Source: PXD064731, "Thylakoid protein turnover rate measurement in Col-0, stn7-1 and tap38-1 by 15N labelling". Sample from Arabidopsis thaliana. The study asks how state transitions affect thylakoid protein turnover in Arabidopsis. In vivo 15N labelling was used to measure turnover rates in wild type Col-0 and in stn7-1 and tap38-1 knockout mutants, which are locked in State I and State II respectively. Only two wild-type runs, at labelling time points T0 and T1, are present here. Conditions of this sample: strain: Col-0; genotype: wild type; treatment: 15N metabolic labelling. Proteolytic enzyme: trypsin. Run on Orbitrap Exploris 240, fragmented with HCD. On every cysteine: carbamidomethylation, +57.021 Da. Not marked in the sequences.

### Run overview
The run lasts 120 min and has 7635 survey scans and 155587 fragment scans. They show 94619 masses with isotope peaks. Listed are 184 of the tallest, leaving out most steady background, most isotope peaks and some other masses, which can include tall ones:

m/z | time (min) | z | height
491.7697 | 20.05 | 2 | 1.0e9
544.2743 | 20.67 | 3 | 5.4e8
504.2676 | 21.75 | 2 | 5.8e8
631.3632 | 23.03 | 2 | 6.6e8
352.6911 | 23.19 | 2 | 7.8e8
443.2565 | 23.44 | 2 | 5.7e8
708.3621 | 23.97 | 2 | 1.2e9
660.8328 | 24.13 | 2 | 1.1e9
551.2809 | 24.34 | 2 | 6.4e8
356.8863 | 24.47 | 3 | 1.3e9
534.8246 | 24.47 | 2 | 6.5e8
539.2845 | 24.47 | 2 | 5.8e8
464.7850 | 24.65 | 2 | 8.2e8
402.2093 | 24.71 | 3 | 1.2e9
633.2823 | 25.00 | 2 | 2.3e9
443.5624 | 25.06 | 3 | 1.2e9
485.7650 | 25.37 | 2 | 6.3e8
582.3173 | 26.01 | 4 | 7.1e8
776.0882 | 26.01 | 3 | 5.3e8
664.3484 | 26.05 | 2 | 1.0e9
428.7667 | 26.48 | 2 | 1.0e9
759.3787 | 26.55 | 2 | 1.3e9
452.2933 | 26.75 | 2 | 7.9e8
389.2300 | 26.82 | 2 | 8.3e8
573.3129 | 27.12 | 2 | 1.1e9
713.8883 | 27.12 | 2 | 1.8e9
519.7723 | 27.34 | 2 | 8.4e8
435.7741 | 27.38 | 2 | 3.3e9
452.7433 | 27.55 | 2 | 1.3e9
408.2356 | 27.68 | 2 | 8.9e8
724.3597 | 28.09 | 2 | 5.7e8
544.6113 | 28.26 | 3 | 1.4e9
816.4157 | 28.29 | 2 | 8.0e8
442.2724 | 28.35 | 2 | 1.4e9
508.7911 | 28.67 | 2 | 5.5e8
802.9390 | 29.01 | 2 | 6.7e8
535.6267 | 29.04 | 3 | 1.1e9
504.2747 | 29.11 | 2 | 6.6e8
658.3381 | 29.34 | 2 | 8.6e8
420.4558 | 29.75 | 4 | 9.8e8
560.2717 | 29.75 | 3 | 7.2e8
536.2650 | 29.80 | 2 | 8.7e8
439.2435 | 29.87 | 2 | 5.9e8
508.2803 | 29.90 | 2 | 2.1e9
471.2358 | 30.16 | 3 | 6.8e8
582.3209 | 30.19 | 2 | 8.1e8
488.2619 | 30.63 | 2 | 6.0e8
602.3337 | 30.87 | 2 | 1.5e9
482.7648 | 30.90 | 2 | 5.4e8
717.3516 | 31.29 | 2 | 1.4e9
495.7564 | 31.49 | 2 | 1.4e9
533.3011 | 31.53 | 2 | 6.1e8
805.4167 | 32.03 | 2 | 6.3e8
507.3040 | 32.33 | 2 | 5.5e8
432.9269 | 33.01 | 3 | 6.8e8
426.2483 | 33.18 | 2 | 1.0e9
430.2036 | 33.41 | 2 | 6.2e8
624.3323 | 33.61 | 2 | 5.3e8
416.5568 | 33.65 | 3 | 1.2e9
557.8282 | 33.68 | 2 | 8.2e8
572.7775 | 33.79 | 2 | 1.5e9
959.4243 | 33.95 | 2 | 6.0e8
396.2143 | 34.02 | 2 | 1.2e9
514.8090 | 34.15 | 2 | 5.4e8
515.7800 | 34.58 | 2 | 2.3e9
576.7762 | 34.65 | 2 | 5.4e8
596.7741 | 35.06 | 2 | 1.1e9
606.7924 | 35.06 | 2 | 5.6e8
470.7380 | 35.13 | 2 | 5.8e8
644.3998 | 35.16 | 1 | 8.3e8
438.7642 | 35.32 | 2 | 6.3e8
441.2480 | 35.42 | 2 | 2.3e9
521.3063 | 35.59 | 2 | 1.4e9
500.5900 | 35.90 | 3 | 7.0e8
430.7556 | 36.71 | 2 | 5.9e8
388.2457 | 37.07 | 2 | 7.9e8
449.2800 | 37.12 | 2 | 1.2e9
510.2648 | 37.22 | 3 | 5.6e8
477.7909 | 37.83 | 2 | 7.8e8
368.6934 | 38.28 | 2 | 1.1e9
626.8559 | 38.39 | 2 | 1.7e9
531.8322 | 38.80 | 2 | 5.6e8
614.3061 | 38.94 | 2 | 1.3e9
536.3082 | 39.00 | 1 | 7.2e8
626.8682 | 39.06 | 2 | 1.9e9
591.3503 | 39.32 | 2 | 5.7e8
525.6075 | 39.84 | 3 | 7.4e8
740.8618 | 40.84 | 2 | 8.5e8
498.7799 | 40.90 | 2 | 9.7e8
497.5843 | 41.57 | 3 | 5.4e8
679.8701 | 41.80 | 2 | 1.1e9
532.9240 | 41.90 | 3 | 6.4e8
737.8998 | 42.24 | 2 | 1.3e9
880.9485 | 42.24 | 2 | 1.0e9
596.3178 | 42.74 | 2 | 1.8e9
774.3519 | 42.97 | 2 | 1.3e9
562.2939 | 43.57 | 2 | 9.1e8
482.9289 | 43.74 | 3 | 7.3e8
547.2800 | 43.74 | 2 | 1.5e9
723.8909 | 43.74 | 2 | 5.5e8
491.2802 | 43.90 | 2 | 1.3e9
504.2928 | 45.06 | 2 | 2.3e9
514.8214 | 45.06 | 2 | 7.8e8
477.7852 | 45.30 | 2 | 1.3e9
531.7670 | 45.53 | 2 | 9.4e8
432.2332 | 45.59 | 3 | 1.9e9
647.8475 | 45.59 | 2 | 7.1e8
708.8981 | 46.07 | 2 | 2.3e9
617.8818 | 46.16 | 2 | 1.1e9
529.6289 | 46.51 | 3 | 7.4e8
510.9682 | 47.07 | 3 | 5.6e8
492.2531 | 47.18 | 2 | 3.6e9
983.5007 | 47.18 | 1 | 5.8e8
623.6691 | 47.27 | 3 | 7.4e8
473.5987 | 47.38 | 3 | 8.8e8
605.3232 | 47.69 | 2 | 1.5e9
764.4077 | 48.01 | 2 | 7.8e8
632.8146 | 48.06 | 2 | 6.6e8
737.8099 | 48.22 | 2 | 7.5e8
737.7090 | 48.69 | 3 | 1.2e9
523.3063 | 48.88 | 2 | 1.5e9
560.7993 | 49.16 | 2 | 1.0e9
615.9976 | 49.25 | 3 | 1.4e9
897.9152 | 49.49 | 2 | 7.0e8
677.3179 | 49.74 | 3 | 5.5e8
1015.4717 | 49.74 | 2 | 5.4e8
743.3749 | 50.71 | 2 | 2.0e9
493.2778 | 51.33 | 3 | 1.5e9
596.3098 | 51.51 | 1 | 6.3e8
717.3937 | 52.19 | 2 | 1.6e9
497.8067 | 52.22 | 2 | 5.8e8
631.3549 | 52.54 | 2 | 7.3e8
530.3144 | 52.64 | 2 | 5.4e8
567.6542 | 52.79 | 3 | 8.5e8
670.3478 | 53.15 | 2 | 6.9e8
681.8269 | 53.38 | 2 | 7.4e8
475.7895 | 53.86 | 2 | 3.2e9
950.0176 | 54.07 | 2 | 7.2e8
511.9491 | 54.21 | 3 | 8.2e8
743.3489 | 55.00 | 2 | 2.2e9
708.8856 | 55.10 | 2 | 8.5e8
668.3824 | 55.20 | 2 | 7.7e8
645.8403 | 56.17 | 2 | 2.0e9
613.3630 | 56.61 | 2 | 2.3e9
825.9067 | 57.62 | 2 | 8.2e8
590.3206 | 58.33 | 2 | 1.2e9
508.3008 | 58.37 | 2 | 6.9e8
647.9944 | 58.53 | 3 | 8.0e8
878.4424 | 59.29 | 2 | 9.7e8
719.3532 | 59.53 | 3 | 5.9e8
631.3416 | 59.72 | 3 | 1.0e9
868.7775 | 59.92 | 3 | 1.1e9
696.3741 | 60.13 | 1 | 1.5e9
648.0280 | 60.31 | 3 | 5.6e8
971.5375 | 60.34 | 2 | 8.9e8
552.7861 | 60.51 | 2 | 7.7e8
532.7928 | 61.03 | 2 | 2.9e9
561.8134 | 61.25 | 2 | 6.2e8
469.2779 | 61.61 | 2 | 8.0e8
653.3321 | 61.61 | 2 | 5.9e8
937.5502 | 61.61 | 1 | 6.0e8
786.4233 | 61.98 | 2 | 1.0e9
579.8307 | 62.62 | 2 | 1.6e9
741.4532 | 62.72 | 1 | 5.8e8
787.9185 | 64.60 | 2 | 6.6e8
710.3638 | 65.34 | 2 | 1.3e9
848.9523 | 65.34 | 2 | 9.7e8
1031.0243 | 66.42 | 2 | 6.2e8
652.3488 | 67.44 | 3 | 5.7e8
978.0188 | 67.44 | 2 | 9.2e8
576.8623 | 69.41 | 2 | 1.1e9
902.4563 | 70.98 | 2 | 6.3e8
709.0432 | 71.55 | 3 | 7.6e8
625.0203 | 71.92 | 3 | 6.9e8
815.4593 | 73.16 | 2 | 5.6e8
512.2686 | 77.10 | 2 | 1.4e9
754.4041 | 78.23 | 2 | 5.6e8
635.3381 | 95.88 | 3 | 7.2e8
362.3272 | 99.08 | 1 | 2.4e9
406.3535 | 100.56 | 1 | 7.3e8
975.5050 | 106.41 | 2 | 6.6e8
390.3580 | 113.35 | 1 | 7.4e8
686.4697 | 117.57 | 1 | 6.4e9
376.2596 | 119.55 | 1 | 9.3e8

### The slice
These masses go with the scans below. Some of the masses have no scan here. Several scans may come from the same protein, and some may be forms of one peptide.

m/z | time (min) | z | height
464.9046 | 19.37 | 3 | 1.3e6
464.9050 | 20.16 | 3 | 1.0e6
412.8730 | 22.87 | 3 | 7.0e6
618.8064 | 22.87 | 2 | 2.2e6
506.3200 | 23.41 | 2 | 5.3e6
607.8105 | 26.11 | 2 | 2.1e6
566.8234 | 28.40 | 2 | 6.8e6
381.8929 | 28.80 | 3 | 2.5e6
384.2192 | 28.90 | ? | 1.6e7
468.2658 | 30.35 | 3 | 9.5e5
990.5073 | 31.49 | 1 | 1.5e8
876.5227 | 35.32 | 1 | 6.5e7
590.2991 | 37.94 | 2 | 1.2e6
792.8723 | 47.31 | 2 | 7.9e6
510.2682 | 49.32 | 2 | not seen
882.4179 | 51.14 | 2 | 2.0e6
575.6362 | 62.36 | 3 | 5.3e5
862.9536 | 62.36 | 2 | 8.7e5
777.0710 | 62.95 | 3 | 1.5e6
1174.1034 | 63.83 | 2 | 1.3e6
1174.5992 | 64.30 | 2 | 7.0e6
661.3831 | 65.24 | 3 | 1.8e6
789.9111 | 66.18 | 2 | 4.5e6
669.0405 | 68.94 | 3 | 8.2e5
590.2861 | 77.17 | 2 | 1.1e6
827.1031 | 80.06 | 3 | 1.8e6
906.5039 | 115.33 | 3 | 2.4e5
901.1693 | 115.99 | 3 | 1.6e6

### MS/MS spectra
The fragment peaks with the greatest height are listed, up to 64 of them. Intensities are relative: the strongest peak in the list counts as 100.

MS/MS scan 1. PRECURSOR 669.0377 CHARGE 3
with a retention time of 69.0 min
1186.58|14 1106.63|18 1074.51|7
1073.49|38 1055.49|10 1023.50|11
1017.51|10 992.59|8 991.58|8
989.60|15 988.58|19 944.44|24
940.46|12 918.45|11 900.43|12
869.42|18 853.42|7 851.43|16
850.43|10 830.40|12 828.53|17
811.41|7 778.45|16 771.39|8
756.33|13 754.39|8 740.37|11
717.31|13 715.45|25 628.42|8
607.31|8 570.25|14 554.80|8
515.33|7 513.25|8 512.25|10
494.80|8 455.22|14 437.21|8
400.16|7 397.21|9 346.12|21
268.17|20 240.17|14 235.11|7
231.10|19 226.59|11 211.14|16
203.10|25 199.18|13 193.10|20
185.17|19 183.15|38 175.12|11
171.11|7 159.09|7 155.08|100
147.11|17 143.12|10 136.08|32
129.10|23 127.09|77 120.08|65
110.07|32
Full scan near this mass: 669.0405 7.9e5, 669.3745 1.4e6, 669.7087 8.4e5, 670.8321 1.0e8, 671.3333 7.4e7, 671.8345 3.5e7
First choice: VGSHFGVSFVPLFSGIVQK (90%)
Assigned peaks: [(120.08, "immonium F"), (110.07, "immonium H"), (129.10, "a2"), (988.58, "y9"), (147.11, "y1"), (778.45, "y7"), (900.43, "b9-H2O"), (918.45, "b9"), (1017.51, "b10"), (771.39, "b8"), (494.80, "y9^2+")]

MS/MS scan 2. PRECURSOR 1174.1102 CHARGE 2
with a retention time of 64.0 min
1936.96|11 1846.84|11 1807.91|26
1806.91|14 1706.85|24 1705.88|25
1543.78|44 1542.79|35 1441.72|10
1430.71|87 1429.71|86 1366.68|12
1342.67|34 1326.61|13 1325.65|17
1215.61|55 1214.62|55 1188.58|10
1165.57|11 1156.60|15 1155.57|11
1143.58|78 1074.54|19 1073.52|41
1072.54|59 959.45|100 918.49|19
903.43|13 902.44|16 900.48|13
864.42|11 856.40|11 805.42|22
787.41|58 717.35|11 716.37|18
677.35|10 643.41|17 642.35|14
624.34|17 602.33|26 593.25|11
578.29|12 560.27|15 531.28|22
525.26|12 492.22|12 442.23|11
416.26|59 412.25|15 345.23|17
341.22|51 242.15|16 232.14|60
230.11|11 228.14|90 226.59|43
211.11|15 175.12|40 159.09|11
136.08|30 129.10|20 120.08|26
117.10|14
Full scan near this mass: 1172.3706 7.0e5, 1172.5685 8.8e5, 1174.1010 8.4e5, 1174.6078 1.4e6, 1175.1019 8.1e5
First choice: VQLAETYLSQAALGDANADAIGR (99%)
Assigned peaks: [(959.45, "y10"), (228.14, "b2"), (1430.71, "y15 isotope"), (1429.71, "y15"), (1143.58, "y12"), (232.14, "y2"), (416.26, "y4"), (1072.54, "y11"), (787.41, "y8"), (1214.62, "y13"), (341.22, "b3"), (1543.78, "b15-NH3"), (175.12, "y1"), (1542.79, "y16"), (1342.67, "y14"), (136.08, "immonium Y"), (602.33, "y6"), (1807.91, "y18 isotope"), (531.28, "y5"), (805.42, "b7"), (918.49, "b8"), (716.37, "y7"), (1325.65, "y14-NH3"), (345.23, "y3"), (624.34, "b6-H2O"), (902.44, "y9"), (242.15, "int. QL"), (412.25, "b4"), (211.11, "b2-NH3"), (1806.91, "y18"), (642.35, "b6"), (900.48, "b8-H2O"), (442.23, "int. QLAE"), (1165.57, "p-NH3^2+")]

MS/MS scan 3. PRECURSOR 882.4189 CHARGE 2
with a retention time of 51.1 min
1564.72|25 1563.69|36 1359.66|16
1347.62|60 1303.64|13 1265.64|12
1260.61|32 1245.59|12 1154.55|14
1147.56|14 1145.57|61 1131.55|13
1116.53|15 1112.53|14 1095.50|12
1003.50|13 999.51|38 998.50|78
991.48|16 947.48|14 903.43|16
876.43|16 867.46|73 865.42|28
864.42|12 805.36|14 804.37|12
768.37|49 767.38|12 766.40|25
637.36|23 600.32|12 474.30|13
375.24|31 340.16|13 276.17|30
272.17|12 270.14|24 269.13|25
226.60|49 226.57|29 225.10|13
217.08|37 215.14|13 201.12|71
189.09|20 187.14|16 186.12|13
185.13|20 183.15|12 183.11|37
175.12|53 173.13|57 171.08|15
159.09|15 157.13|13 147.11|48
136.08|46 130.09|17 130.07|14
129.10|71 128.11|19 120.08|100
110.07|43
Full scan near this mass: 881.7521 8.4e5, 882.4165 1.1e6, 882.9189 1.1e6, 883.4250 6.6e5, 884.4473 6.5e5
First choice: VTSESDFMTEYVVTR (99%)
Assigned peaks: [(120.08, "immonium F"), (998.50, "y8"), (867.46, "y7"), (201.12, "b2"), (1145.57, "y9"), (1347.62, "y11"), (173.13, "a2"), (175.12, "y1"), (136.08, "immonium Y"), (183.11, "b2-H2O"), (217.08, "int. SE"), (1563.69, "y13"), (1260.61, "y10"), (375.24, "y3"), (276.17, "y2"), (766.40, "y6"), (270.14, "b3-H2O"), (637.36, "y5"), (189.09, "int. TS"), (171.08, "int. TS-H2O"), (474.30, "y4")]

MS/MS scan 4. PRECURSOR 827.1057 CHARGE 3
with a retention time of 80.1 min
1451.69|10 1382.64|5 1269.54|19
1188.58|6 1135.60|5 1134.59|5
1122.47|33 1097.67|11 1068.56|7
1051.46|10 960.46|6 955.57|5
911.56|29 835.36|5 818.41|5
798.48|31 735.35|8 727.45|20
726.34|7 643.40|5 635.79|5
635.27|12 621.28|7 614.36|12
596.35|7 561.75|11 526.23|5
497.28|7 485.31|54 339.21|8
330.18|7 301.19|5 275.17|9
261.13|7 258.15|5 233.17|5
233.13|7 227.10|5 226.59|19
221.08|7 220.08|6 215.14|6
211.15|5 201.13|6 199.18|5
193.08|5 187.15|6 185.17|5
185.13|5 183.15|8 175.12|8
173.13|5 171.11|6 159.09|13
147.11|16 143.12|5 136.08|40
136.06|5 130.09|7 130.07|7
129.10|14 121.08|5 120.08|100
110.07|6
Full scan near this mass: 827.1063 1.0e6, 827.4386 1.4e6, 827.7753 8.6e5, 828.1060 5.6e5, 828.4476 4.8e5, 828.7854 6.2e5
First choice: GDRYEVDTDAFLSVLALEPIQK (99%)
Assigned peaks: [(120.08, "immonium F"), (485.31, "y4"), (136.08, "immonium Y"), (1122.47, "b10"), (798.48, "y7"), (911.56, "y8"), (727.45, "y6"), (1269.54, "b11"), (147.11, "y1"), (129.10, "y1-H2O"), (635.27, "b11^2+"), (614.36, "y5"), (1097.67, "y10"), (561.75, "b10^2+"), (1051.46, "b9"), (275.17, "y2"), (339.21, "int. PIQ"), (183.15, "int. PI-CO"), (130.09, "y1-NH3"), (596.35, "y5-H2O"), (726.34, "b13-H2O^2+"), (201.13, "int. LS"), (185.13, "int. LA"), (1382.64, "b12"), (211.15, "int. PI"), (173.13, "int. LS-CO"), (526.23, "b9^2+"), (258.15, "y2-NH3"), (835.36, "b7"), (227.10, "int. EP")]

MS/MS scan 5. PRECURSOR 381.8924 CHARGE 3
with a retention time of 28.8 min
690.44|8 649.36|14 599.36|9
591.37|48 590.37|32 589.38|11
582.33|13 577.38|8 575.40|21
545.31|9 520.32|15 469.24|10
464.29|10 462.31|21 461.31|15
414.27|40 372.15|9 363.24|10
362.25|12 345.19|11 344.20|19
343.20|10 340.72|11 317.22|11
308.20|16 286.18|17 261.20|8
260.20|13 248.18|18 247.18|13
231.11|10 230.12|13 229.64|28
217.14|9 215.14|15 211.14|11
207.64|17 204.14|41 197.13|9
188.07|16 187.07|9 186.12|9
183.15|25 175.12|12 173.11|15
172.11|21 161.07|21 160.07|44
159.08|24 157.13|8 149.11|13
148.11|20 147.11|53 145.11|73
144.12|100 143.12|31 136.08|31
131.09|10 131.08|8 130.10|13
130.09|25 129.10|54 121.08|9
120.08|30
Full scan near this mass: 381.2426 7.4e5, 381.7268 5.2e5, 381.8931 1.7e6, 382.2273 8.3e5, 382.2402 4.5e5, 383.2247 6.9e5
First choice: YKPPIMPIGK (99%)
Assigned peaks: [(129.10, "y1-H2O"), (147.11, "y1"), (204.14, "y2"), (414.27, "y4"), (136.08, "immonium Y"), (130.09, "y1-NH3"), (207.64, "y4^2+"), (308.20, "int. PPI"), (582.33, "b5-NH3"), (317.22, "y3"), (469.24, "b4-NH3"), (186.12, "y2-H2O"), (599.36, "b5"), (545.31, "y5")]

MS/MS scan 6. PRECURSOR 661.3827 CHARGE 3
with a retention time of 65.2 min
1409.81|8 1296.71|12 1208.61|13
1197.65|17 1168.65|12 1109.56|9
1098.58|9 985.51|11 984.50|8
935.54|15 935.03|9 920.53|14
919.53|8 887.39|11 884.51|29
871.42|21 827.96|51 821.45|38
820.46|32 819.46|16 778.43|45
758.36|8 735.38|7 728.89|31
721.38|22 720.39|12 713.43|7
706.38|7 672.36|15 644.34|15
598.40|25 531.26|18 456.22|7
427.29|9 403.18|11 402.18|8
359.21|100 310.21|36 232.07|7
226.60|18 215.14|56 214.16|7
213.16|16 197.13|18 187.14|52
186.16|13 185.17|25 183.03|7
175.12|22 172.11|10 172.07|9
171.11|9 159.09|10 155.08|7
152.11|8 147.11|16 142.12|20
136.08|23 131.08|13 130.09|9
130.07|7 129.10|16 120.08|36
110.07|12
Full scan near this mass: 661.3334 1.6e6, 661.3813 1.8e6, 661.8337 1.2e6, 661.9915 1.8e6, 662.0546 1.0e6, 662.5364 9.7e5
First choice: LTIVVISDRDLLLGDPSR (99%)
Assigned peaks: [(359.21, "y3"), (215.14, "b2"), (187.14, "a2"), (827.96, "y15^2+"), (778.43, "y14^2+"), (310.21, "b3-H2O"), (728.89, "y13^2+"), (884.51, "y16^2+"), (185.17, "int. IV-CO"), (175.12, "y1"), (531.26, "y5"), (197.13, "b2-H2O"), (819.46, "y15-NH3^2+"), (213.16, "int. IV"), (935.54, "y17^2+ isotope"), (644.34, "y6"), (672.36, "y12^2+"), (720.39, "y13-NH3^2+"), (171.11, "int. LG"), (427.29, "b4"), (935.03, "y17^2+"), (456.22, "y4-H2O")]

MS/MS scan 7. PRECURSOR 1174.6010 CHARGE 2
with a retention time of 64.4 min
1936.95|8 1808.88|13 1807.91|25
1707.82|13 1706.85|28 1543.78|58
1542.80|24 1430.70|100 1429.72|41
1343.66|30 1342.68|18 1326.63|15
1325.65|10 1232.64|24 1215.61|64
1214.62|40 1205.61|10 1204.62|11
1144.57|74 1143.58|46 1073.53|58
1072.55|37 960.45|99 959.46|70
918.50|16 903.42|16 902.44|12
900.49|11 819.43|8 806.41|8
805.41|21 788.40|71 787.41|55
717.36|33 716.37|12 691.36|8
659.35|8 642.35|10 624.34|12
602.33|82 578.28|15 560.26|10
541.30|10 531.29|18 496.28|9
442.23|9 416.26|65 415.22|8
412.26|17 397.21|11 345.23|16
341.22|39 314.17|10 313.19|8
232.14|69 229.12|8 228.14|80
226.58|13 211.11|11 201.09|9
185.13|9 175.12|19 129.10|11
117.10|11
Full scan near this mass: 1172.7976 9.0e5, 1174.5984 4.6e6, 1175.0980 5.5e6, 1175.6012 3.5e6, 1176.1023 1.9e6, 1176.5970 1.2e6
Against scan 2, the neutral mass is about 0.98 Da heavier. The peaks in common include that scan's b7, b8, y1, y2, y3, y4, y5 and y6. Shifted by that mass: scan 2's y7 to 717.36, y8 to 788.40, y9 to 903.42, y10 to 960.45, y11 to 1073.53.
First choice: VQLAETYLSQAALGDAN[Deamidated]ADAIGR (99%)
Assigned peaks: [(1430.70, "y15"), (960.45, "y10"), (602.33, "y6"), (228.14, "b2"), (1144.57, "y12"), (788.40, "y8"), (232.14, "y2"), (416.26, "y4"), (1215.61, "y13"), (1073.53, "y11"), (1543.78, "y16"), (787.41, "b7-H2O"), (341.22, "b3"), (717.36, "y7"), (1343.66, "y14"), (1706.85, "y17"), (1807.91, "y18"), (1542.80, "b15-H2O"), (805.41, "b7"), (175.12, "y1"), (531.29, "y5"), (412.26, "b4"), (903.42, "y9"), (918.50, "b8"), (345.23, "y3"), (1326.63, "y14-NH3"), (624.34, "b6-H2O"), (900.49, "b8-H2O"), (1204.62, "b11"), (211.11, "b2-NH3"), (541.30, "b5"), (314.17, "int. LAE"), (1325.65, "y14-H2O"), (642.35, "b6"), (442.23, "int. QLAE"), (185.13, "int. LA"), (201.09, "int. AE"), (415.22, "int. LAET"), (1936.95, "y19"), (313.19, "int. QLA")]

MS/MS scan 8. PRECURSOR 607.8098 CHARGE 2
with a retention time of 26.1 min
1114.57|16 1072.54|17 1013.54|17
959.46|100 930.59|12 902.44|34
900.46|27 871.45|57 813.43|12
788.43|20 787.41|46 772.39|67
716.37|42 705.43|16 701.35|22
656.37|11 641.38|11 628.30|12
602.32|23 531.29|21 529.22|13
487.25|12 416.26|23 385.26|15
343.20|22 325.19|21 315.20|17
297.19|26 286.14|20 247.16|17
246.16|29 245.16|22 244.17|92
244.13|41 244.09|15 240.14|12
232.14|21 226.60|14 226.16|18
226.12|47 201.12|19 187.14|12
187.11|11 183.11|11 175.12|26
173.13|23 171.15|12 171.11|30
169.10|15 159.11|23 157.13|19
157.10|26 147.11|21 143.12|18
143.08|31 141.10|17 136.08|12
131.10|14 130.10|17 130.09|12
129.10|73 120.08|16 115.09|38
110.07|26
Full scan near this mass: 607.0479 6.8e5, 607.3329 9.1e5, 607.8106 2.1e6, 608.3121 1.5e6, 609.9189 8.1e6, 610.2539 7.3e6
Compared with scan 2, this peptide measures about 1132.60 Da lighter. Shared peaks include scan 2's y2, y4, y5, y7, y8, y9, y10 and y11.
First choice: AALGDANADAIGR (99%)
Assigned peaks: [(959.46, "y10"), (787.41, "y8"), (716.37, "y7"), (115.09, "a2"), (902.44, "y9"), (143.08, "b2"), (175.12, "y1"), (416.26, "y4"), (232.14, "y2"), (531.29, "y5"), (286.14, "int. LGD"), (1072.54, "y11"), (244.09, "int. GDA")]

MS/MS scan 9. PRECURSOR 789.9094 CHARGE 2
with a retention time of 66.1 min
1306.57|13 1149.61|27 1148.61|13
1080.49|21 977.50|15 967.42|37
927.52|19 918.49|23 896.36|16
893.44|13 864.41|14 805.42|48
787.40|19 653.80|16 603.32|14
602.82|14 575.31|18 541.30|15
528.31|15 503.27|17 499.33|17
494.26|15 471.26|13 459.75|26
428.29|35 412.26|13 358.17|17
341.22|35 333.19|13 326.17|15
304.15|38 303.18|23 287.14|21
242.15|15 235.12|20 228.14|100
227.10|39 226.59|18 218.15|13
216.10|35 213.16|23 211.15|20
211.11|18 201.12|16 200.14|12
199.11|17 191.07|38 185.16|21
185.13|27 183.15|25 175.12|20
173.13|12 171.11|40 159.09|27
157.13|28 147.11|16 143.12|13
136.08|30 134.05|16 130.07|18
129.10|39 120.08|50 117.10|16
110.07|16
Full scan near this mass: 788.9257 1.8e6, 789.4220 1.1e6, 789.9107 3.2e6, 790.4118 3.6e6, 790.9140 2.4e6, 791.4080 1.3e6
Against scan 2, the neutral mass is about 768.40 Da lighter. Shared peaks include scan 2's b2, b3, b4, b7 and b8.
First choice: VQLAETYLSQAALGD (99%)
Assigned peaks: [(228.14, "b2"), (805.42, "b7"), (304.15, "y3"), (191.07, "y2"), (341.22, "b3"), (136.08, "immonium Y"), (918.49, "b8"), (287.14, "int. SQA"), (787.40, "b7-H2O"), (211.11, "b2-NH3"), (358.17, "int. SQAA"), (134.05, "y1"), (541.30, "b5"), (242.15, "int. ALG"), (412.26, "b4"), (200.14, "a2")]

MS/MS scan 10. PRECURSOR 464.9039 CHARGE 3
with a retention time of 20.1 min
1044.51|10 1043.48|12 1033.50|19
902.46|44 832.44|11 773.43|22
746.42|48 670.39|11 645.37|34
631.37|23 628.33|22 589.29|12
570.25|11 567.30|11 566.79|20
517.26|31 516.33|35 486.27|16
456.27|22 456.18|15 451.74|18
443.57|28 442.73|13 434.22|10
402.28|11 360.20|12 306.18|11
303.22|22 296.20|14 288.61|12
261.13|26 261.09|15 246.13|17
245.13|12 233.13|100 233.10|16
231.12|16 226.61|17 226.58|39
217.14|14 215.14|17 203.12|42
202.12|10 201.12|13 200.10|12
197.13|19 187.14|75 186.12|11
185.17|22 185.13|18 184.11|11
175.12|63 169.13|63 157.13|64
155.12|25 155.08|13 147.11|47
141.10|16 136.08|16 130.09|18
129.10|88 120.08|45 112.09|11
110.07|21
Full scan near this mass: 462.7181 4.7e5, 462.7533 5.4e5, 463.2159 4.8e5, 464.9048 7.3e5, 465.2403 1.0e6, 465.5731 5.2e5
First choice: M[Oxidation]LVMEQENVKR (99%)
Assigned peaks: [(233.13, "a2"), (175.12, "y1"), (902.46, "y7"), (516.33, "y4"), (645.37, "y5"), (517.26, "y8^2+"), (443.57, "p-CH4SO^3+"), (261.13, "b2"), (628.33, "y5-NH3"), (303.22, "y2"), (773.43, "y6"), (566.79, "y9^2+"), (197.13, "b2-CH4SO"), (1033.50, "y8"), (451.74, "y7^2+"), (296.20, "b3-CH4SO"), (442.73, "y7-H2O^2+"), (360.20, "b3"), (112.09, "immonium R-NH3"), (402.28, "y3")]

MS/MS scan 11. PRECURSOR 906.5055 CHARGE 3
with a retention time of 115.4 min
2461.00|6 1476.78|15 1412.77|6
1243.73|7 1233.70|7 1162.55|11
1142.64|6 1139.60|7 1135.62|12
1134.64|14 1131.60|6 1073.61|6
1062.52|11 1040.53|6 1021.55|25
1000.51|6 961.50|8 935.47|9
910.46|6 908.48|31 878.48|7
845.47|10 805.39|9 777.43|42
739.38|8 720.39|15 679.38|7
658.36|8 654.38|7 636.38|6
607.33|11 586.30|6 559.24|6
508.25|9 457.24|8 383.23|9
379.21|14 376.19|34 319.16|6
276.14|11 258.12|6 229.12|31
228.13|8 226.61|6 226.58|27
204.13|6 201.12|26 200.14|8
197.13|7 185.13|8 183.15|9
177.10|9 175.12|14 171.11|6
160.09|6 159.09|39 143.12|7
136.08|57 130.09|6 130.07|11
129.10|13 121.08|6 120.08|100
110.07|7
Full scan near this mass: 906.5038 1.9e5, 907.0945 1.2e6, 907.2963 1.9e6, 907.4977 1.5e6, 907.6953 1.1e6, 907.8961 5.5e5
First choice: DLFLPSVVSLAVPLALM[Oxidation]SLTSEVN[Deamidated]GK (70%)
Assigned peaks: [(120.08, "immonium F"), (376.19, "b3"), (229.12, "b2"), (201.12, "a2"), (1476.78, "y14"), (129.10, "y1-H2O"), (383.23, "int. PSVV"), (935.47, "y9"), (319.16, "y3"), (1412.77, "y14-CH4SO"), (204.13, "y2"), (1131.60, "y11-CH4SO"), (130.09, "y1-NH3"), (1142.64, "b11")]

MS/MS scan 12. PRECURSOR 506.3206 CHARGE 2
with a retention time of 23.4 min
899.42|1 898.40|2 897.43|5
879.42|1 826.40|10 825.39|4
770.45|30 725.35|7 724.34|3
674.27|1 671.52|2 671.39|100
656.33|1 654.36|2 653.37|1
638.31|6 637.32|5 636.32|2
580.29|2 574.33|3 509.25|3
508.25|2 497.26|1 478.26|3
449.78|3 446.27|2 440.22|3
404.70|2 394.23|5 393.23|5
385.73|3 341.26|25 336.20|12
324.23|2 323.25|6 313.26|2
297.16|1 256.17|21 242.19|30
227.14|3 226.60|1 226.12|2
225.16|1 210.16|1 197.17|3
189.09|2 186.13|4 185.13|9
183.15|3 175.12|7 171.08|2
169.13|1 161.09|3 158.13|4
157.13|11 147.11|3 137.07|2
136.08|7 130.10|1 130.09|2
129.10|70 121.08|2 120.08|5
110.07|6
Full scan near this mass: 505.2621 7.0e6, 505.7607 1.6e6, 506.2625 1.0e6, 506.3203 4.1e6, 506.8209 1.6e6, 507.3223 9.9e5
First choice: LKVPQALSR (99%)
Assigned peaks: [(671.39, "y6"), (770.45, "y7"), (242.19, "b2"), (341.26, "b3"), (336.20, "y6^2+"), (157.13, "int. AL-CO"), (185.13, "int. AL"), (175.12, "y1"), (323.25, "b3-H2O"), (449.78, "y8^2+"), (574.33, "y5"), (385.73, "y7^2+"), (654.36, "y6-NH3"), (226.12, "int. PQ"), (446.27, "y4"), (324.23, "b3-NH3"), (313.26, "a3"), (225.16, "b2-NH3"), (297.16, "int. PQA")]

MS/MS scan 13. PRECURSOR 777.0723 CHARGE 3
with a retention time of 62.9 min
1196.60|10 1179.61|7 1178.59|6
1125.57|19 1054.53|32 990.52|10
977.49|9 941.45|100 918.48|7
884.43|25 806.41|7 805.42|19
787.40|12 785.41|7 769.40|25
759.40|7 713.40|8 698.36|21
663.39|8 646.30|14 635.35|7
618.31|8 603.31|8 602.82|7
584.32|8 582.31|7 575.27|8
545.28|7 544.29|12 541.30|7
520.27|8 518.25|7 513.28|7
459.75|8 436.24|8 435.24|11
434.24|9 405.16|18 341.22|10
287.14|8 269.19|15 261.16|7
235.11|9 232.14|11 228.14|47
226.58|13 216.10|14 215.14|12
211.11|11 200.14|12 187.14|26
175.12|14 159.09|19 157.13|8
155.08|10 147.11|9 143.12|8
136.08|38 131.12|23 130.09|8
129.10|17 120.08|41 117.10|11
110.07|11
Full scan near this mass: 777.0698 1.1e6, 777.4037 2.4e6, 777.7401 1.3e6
Compared with scan 2, this peptide measures about 18.01 Da lighter. The peaks in common include scan 2's b2, b3, b7, b8, y1 and y2. Moved by the same mass: scan 2's y5 to 513.28, y6 to 584.32, y7 to 698.36, y8 to 769.40, y9 to 884.43.
First choice: VQLAETYLSQAALGDANAD[Dehydrated]AIGR (85%)
Assigned peaks: [(941.45, "y10"), (228.14, "b2"), (136.08, "immonium Y"), (1054.53, "y11"), (769.40, "y8"), (884.43, "y9"), (698.36, "y7"), (1125.57, "y12"), (805.42, "b7"), (216.10, "int. SQ"), (175.12, "y1"), (200.14, "a2"), (787.40, "b7-H2O"), (232.14, "y2"), (211.11, "b2-NH3"), (1196.60, "y13"), (341.22, "b3"), (584.32, "y6"), (287.14, "int. SQA"), (513.28, "y5"), (918.48, "b8"), (541.30, "b5"), (1178.59, "y13-H2O")]

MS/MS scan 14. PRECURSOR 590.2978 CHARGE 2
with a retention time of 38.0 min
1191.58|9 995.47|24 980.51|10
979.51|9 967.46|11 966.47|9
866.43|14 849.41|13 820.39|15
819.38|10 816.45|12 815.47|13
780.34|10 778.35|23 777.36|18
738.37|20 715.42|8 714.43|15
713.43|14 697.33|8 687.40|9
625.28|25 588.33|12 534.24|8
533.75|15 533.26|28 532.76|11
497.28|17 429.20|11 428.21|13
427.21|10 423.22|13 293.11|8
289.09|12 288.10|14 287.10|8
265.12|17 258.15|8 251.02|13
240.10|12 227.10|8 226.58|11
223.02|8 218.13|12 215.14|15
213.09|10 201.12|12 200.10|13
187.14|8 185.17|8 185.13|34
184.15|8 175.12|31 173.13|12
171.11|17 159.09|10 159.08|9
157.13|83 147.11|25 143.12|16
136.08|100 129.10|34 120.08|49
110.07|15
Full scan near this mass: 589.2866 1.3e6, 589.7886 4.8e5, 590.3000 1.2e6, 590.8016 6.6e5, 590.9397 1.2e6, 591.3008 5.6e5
First choice: ALEQLSDFEK (99%)
Assigned peaks: [(157.13, "a2"), (120.08, "immonium F"), (129.10, "y1-H2O"), (185.13, "b2"), (147.11, "y1"), (625.28, "y5"), (995.47, "y8"), (738.37, "y6"), (866.43, "y7"), (423.22, "y3"), (258.15, "y2-H2O")]

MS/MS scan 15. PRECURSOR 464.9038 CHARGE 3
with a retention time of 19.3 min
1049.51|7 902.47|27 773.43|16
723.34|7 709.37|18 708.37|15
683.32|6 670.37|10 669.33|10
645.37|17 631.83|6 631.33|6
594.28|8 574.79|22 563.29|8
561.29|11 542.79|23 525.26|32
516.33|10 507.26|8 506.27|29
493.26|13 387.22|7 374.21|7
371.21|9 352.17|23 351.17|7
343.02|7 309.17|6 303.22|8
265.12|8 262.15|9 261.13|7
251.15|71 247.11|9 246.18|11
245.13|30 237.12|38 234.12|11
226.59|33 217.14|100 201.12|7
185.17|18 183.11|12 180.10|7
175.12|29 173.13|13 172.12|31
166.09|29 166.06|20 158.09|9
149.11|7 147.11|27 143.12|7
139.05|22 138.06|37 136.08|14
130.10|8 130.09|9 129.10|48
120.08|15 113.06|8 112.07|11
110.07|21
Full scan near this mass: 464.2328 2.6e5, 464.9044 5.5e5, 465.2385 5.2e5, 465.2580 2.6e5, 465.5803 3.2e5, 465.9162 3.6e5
The same precursor as scan 10. A modification may sit on another residue here, which would move the fragments between the two sites. The peaks in common include that scan's y1, y2, y4, y5, y6 and y7.
First choice: MLVM[Oxidation]EQENVKR (99%)
Assigned peaks: [(217.14, "a2"), (525.26, "y8^2+"), (245.13, "b2"), (175.12, "y1"), (902.47, "y7"), (542.79, "y9-CH4SO^2+"), (574.79, "y9^2+"), (645.37, "y5"), (773.43, "y6"), (493.26, "y8-CH4SO^2+"), (516.33, "y4"), (158.09, "y1-NH3"), (303.22, "y2"), (1049.51, "y8"), (387.22, "y6^2+"), (631.33, "y10^2+"), (631.83, "y10^2+ isotope")]

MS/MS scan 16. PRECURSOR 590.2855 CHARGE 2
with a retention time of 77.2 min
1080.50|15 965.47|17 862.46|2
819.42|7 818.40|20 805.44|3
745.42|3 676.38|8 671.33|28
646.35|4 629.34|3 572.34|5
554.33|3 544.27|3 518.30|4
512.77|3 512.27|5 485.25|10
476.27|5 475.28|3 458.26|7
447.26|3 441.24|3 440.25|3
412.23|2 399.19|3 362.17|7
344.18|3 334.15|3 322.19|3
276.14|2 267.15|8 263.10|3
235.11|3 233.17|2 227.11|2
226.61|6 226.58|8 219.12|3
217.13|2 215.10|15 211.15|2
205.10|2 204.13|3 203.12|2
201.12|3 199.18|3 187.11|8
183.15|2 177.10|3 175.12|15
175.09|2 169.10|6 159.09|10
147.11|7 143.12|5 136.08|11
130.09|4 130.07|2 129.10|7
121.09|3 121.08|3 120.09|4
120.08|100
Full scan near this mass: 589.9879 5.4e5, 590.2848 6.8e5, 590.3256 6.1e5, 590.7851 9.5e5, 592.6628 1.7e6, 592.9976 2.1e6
First choice: VDFFWYFR (99%)
Assigned peaks: [(120.08, "immonium F"), (671.33, "y4"), (818.40, "y5"), (965.47, "y6"), (215.10, "b2"), (175.12, "y1"), (1080.50, "y7"), (136.08, "immonium Y"), (485.25, "y3"), (159.09, "immonium W"), (187.11, "a2"), (362.17, "b3"), (121.09, "immonium F isotope"), (235.11, "int. DF-CO"), (322.19, "y2"), (263.10, "int. DF")]

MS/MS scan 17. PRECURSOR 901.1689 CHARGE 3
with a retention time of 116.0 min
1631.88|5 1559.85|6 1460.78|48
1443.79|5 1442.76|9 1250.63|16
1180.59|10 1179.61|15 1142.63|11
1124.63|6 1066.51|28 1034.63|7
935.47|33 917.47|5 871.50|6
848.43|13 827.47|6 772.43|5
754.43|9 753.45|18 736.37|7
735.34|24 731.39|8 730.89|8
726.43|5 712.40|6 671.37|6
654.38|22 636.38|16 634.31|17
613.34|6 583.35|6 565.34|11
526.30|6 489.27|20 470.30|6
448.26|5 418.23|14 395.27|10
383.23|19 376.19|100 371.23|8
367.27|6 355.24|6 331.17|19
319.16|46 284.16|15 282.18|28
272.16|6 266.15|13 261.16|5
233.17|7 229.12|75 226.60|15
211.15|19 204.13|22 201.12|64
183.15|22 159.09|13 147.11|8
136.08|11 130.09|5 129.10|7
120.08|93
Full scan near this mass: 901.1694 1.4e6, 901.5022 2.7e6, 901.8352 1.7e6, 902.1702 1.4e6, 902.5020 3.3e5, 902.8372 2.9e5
First choice: DLFLPSVVSLAVPLALMSLTSEVN[Deamidated]GK (99%)
Assigned peaks: [(376.19, "b3"), (120.08, "immonium F"), (229.12, "b2"), (201.12, "a2"), (1460.78, "y14"), (319.16, "y3"), (935.47, "y9"), (282.18, "int. PLA"), (1066.51, "y10"), (204.13, "y2"), (183.15, "int. LP-CO"), (489.27, "b4"), (211.15, "int. LP"), (383.23, "int. PSVV"), (634.31, "y6"), (1250.63, "y12"), (284.16, "int. PSV"), (1179.61, "y11"), (418.23, "y4"), (848.43, "y8"), (266.15, "int. PSV-H2O"), (395.27, "int. PLAL"), (1442.76, "y14-H2O"), (731.39, "y14^2+ isotope"), (147.11, "y1"), (371.23, "int. VSLA"), (730.89, "y14^2+"), (233.17, "int. LF-CO"), (129.10, "y1-H2O"), (1559.85, "y15"), (871.50, "b8"), (613.34, "int. PLALMS"), (272.16, "int. SLA"), (583.35, "int. PSVVSL"), (1124.63, "b11-H2O"), (261.16, "int. LF"), (917.47, "y9-H2O"), (130.09, "y1-NH3"), (772.43, "b7")]

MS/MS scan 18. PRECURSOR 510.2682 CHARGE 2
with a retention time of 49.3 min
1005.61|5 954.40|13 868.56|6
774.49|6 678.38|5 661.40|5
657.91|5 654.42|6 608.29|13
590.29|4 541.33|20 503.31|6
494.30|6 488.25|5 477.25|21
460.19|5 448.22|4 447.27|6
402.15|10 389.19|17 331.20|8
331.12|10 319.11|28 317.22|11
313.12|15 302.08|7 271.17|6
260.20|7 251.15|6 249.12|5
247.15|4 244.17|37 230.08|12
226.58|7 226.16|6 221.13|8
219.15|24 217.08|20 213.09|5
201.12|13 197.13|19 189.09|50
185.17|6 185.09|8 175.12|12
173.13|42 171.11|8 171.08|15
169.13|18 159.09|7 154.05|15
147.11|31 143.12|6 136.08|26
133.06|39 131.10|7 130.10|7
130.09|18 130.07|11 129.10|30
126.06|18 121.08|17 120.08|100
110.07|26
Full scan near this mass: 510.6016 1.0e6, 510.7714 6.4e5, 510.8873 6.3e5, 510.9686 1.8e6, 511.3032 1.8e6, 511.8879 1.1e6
First choice: no confident match

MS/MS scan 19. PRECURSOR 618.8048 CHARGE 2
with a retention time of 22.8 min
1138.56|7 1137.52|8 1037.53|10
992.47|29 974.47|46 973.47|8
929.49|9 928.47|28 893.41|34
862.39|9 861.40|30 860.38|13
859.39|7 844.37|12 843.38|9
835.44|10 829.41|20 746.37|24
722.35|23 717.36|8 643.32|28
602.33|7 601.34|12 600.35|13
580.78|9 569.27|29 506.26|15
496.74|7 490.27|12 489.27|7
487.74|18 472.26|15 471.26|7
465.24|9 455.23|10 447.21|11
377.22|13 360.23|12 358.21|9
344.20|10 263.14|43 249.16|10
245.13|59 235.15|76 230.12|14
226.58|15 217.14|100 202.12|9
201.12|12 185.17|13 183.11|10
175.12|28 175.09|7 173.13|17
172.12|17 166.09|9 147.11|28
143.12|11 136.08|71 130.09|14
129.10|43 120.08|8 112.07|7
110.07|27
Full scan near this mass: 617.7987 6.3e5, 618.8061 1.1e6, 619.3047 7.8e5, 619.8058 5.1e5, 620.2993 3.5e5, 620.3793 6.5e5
Compared with scan 15, the neutral mass is about 156.09 Da lighter. Recurring here: scan 15's b2. Shifted by that mass, divided by the ion's charge: scan 15's y4 to 360.23 (y3 here), y5 to 489.27 (y4 here), y7 to 746.37 (y6 here), y8 to 893.41 (y7 here), y8^2+ to 447.21 (y7^2+ here).
First choice: MLVM[Oxidation]EQENVK (99%)
Assigned peaks: [(217.14, "a2"), (245.13, "b2"), (974.47, "y8-H2O"), (129.10, "y1-H2O"), (893.41, "y7"), (992.47, "y8"), (147.11, "y1"), (746.37, "y6"), (829.41, "y7-CH4SO"), (487.74, "y8-H2O^2+"), (130.09, "y1-NH3"), (360.23, "y3"), (447.21, "y7^2+"), (344.20, "b3"), (489.27, "y4"), (471.26, "y4-H2O"), (496.74, "y8^2+")]

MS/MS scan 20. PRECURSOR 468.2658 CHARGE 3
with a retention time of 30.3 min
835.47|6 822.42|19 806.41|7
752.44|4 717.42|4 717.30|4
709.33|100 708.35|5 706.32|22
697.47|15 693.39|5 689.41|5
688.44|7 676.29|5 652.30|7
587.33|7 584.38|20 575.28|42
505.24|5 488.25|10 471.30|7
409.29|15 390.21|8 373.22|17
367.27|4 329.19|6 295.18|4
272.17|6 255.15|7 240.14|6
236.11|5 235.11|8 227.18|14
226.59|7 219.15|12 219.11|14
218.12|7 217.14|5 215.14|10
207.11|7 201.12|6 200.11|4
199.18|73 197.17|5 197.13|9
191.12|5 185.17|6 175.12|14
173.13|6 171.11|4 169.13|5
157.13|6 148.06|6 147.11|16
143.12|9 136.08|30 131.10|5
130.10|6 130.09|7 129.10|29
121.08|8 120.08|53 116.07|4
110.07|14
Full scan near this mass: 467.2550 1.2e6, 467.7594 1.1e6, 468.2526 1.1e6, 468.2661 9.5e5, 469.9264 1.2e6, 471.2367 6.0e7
First choice: KQTLLLMSDTPR (99%)
Assigned peaks: [(120.08, "b2-H2O^2+"), (575.28, "y5"), (706.32, "y6"), (584.38, "b5"), (373.22, "y3"), (697.47, "b6"), (175.12, "y1"), (488.25, "y4"), (255.15, "y2-NH3"), (471.30, "b4"), (272.17, "y2"), (240.14, "b2-NH3")]
Probably mixed in: IIGFDNTR, 2+, precursor 468.25. Ions: b2 227.18, y3 390.21, y4 505.24, y6 709.33, y7 822.42

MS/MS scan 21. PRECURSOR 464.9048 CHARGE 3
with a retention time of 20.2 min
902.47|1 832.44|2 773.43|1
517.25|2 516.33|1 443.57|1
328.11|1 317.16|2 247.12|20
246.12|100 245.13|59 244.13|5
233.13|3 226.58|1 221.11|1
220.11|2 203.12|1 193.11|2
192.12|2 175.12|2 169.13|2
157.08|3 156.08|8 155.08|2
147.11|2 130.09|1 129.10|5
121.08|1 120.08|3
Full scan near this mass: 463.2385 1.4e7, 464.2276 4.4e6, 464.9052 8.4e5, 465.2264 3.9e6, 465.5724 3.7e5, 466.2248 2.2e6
The same precursor as scan 10 and at about the same time. A modification may sit on another residue here, which would move the fragments between the two sites. Recurring here: scan 10's y1, y4, y6 and y7.
First choice: MLVM[Oxidation]EQENVKR (60%); else M[Oxidation]LVMEQENVKR (30%)
Assigned peaks for the leading candidate: [(175.12, "y1"), (516.33, "y4"), (443.57, "p-CH4SO^3+"), (773.43, "y6"), (902.47, "y7")]

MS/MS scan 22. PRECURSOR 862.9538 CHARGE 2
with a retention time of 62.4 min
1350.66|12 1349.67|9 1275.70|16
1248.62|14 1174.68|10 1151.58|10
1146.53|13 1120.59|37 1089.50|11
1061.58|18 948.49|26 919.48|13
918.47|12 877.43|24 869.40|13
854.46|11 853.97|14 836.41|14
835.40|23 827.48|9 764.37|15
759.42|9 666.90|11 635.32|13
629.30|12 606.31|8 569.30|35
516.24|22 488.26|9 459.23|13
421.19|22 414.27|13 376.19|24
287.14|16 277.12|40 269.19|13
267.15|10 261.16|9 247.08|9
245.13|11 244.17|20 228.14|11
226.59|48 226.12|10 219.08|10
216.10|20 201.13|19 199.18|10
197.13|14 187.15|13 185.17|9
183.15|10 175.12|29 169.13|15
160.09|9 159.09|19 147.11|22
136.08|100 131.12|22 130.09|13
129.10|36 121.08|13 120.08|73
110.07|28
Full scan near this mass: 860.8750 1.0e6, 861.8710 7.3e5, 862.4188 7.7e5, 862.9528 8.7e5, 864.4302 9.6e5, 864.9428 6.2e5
First choice: QSAYTLLLAETICNK (98%)
Assigned peaks: [(136.08, "immonium Y"), (129.10, "y1-H2O"), (948.49, "y8"), (835.40, "y7"), (421.19, "y3"), (147.11, "y1"), (216.10, "b2"), (1061.58, "y9"), (1275.70, "y11"), (287.14, "b3"), (764.37, "y6"), (635.32, "y5"), (130.09, "y1-NH3"), (1174.68, "y10"), (759.42, "b7-H2O"), (261.16, "y2")]

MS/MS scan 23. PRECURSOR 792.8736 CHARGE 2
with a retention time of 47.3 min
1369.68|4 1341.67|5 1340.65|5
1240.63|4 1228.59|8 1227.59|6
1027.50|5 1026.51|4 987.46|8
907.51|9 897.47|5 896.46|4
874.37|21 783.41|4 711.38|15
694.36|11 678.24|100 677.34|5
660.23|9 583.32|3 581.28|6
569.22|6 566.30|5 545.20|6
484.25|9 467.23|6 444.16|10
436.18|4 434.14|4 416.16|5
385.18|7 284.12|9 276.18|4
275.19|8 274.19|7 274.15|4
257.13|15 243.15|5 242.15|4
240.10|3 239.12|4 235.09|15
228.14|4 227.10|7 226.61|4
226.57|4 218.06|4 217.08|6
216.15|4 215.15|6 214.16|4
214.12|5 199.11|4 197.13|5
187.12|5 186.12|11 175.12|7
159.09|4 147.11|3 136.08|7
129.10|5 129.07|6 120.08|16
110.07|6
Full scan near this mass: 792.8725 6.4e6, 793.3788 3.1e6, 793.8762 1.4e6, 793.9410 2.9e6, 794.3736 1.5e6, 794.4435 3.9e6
First choice: GAQQVNLPVPEGCTD (99%)
Assigned peaks: [(678.24, "y6"), (874.37, "y8"), (257.13, "b3"), (235.09, "y2"), (711.38, "b7"), (186.12, "int. VN-CO"), (694.36, "b7-NH3"), (444.16, "int. PEGC"), (907.51, "b9"), (660.23, "y6-H2O"), (284.12, "int. PEG"), (484.25, "b5"), (987.46, "y9"), (385.18, "b4"), (227.10, "int. PE"), (129.07, "b2"), (581.28, "b6-NH3"), (467.23, "b5-NH3"), (545.20, "int. PEGCT"), (217.08, "y2-H2O"), (197.13, "int. PV"), (214.12, "int. VN"), (228.14, "int. QV"), (218.06, "int. GC"), (199.11, "int. PE-CO"), (239.12, "b3-H2O"), (434.14, "y4-H2O"), (240.10, "b3-NH3")]

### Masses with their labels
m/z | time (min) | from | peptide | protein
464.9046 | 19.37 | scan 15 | MLVM[Oxidation]EQENVKR | RCA
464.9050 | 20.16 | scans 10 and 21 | M[Oxidation]LVMEQENVKR | RCA
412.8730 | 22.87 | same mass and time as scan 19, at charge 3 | MLVM[Oxidation]EQENVK | RCA
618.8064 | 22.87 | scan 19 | MLVM[Oxidation]EQENVK | RCA
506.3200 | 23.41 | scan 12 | LKVPQALSR | NHD1
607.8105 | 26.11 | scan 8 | AALGDANADAIGR | RCA
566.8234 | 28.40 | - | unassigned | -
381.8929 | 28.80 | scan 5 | YKPPIMPIGK | MPK6
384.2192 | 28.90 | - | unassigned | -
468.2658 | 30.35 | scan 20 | KQTLLLMSDTPR | At5g02940
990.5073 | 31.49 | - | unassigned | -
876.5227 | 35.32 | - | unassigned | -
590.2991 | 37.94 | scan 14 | ALEQLSDFEK | TH2
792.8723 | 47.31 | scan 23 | GAQQVNLPVPEGCTD | RCA
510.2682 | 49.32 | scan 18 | unassigned | -
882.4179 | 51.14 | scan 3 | VTSESDFMTEYVVTR | MPK6
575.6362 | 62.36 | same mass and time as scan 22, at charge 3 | QSAYTLLLAETICNK | At5g02940
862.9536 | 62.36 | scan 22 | QSAYTLLLAETICNK | At5g02940
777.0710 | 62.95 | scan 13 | VQLAETYLSQAALGDANAD[Dehydrated]AIGR | RCA
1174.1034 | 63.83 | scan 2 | VQLAETYLSQAALGDANADAIGR | RCA
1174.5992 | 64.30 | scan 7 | VQLAETYLSQAALGDAN[Deamidated]ADAIGR | RCA
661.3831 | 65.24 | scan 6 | LTIVVISDRDLLLGDPSR | At5g02940
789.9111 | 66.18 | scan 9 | VQLAETYLSQAALGD | RCA
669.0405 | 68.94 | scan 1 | VGSHFGVSFVPLFSGIVQK | TH2
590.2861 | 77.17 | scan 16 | VDFFWYFR | NHD1
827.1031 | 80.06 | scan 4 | GDRYEVDTDAFLSVLALEPIQK | At5g02940
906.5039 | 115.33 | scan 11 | DLFLPSVVSLAVPLALM[Oxidation]SLTSEVN[Deamidated]GK (uncertain) | NHD1, if the peptide is right
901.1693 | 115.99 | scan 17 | DLFLPSVVSLAVPLALMSLTSEVN[Deamidated]GK | NHD1

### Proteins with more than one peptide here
- Scans 1 and 14: 2 peptides of Bifunctional TH2 protein, mitochondrial (TH2, F4KFT7). These scans cover residues 398-407 and 562-580 of its 617 residues.
- Scans 2, 7, 8, 9, 10, 13, 15, 19, 21 and 23: 6 peptides of Ribulose bisphosphate carboxylase/oxygenase activase, chloroplastic (RCA, P10896). These scans cover residues 399-432 and 439-453 of its 474 residues.
- Scans 3 and 5: 2 peptides of Mitogen-activated protein kinase 6 (MPK6, Q39026). These scans cover residues 62-71 and 213-227 of its 395 residues.
- Scans 4, 6, 20 and 22: 4 peptides of Putative ion channel POLLUX-like 1 (At5g02940, Q8VZM7). These scans cover residues 294-305, 355-376, 640-657 and 661-675 of its 813 residues.
- Scans 12, 16 and 17: 3 peptides of Sodium/proton antiporter 1 (NHD1, Q9LT68). These scans cover residues 318-343, 413-421 and 529-536 of its 576 residues. Scan 11 may belong here too.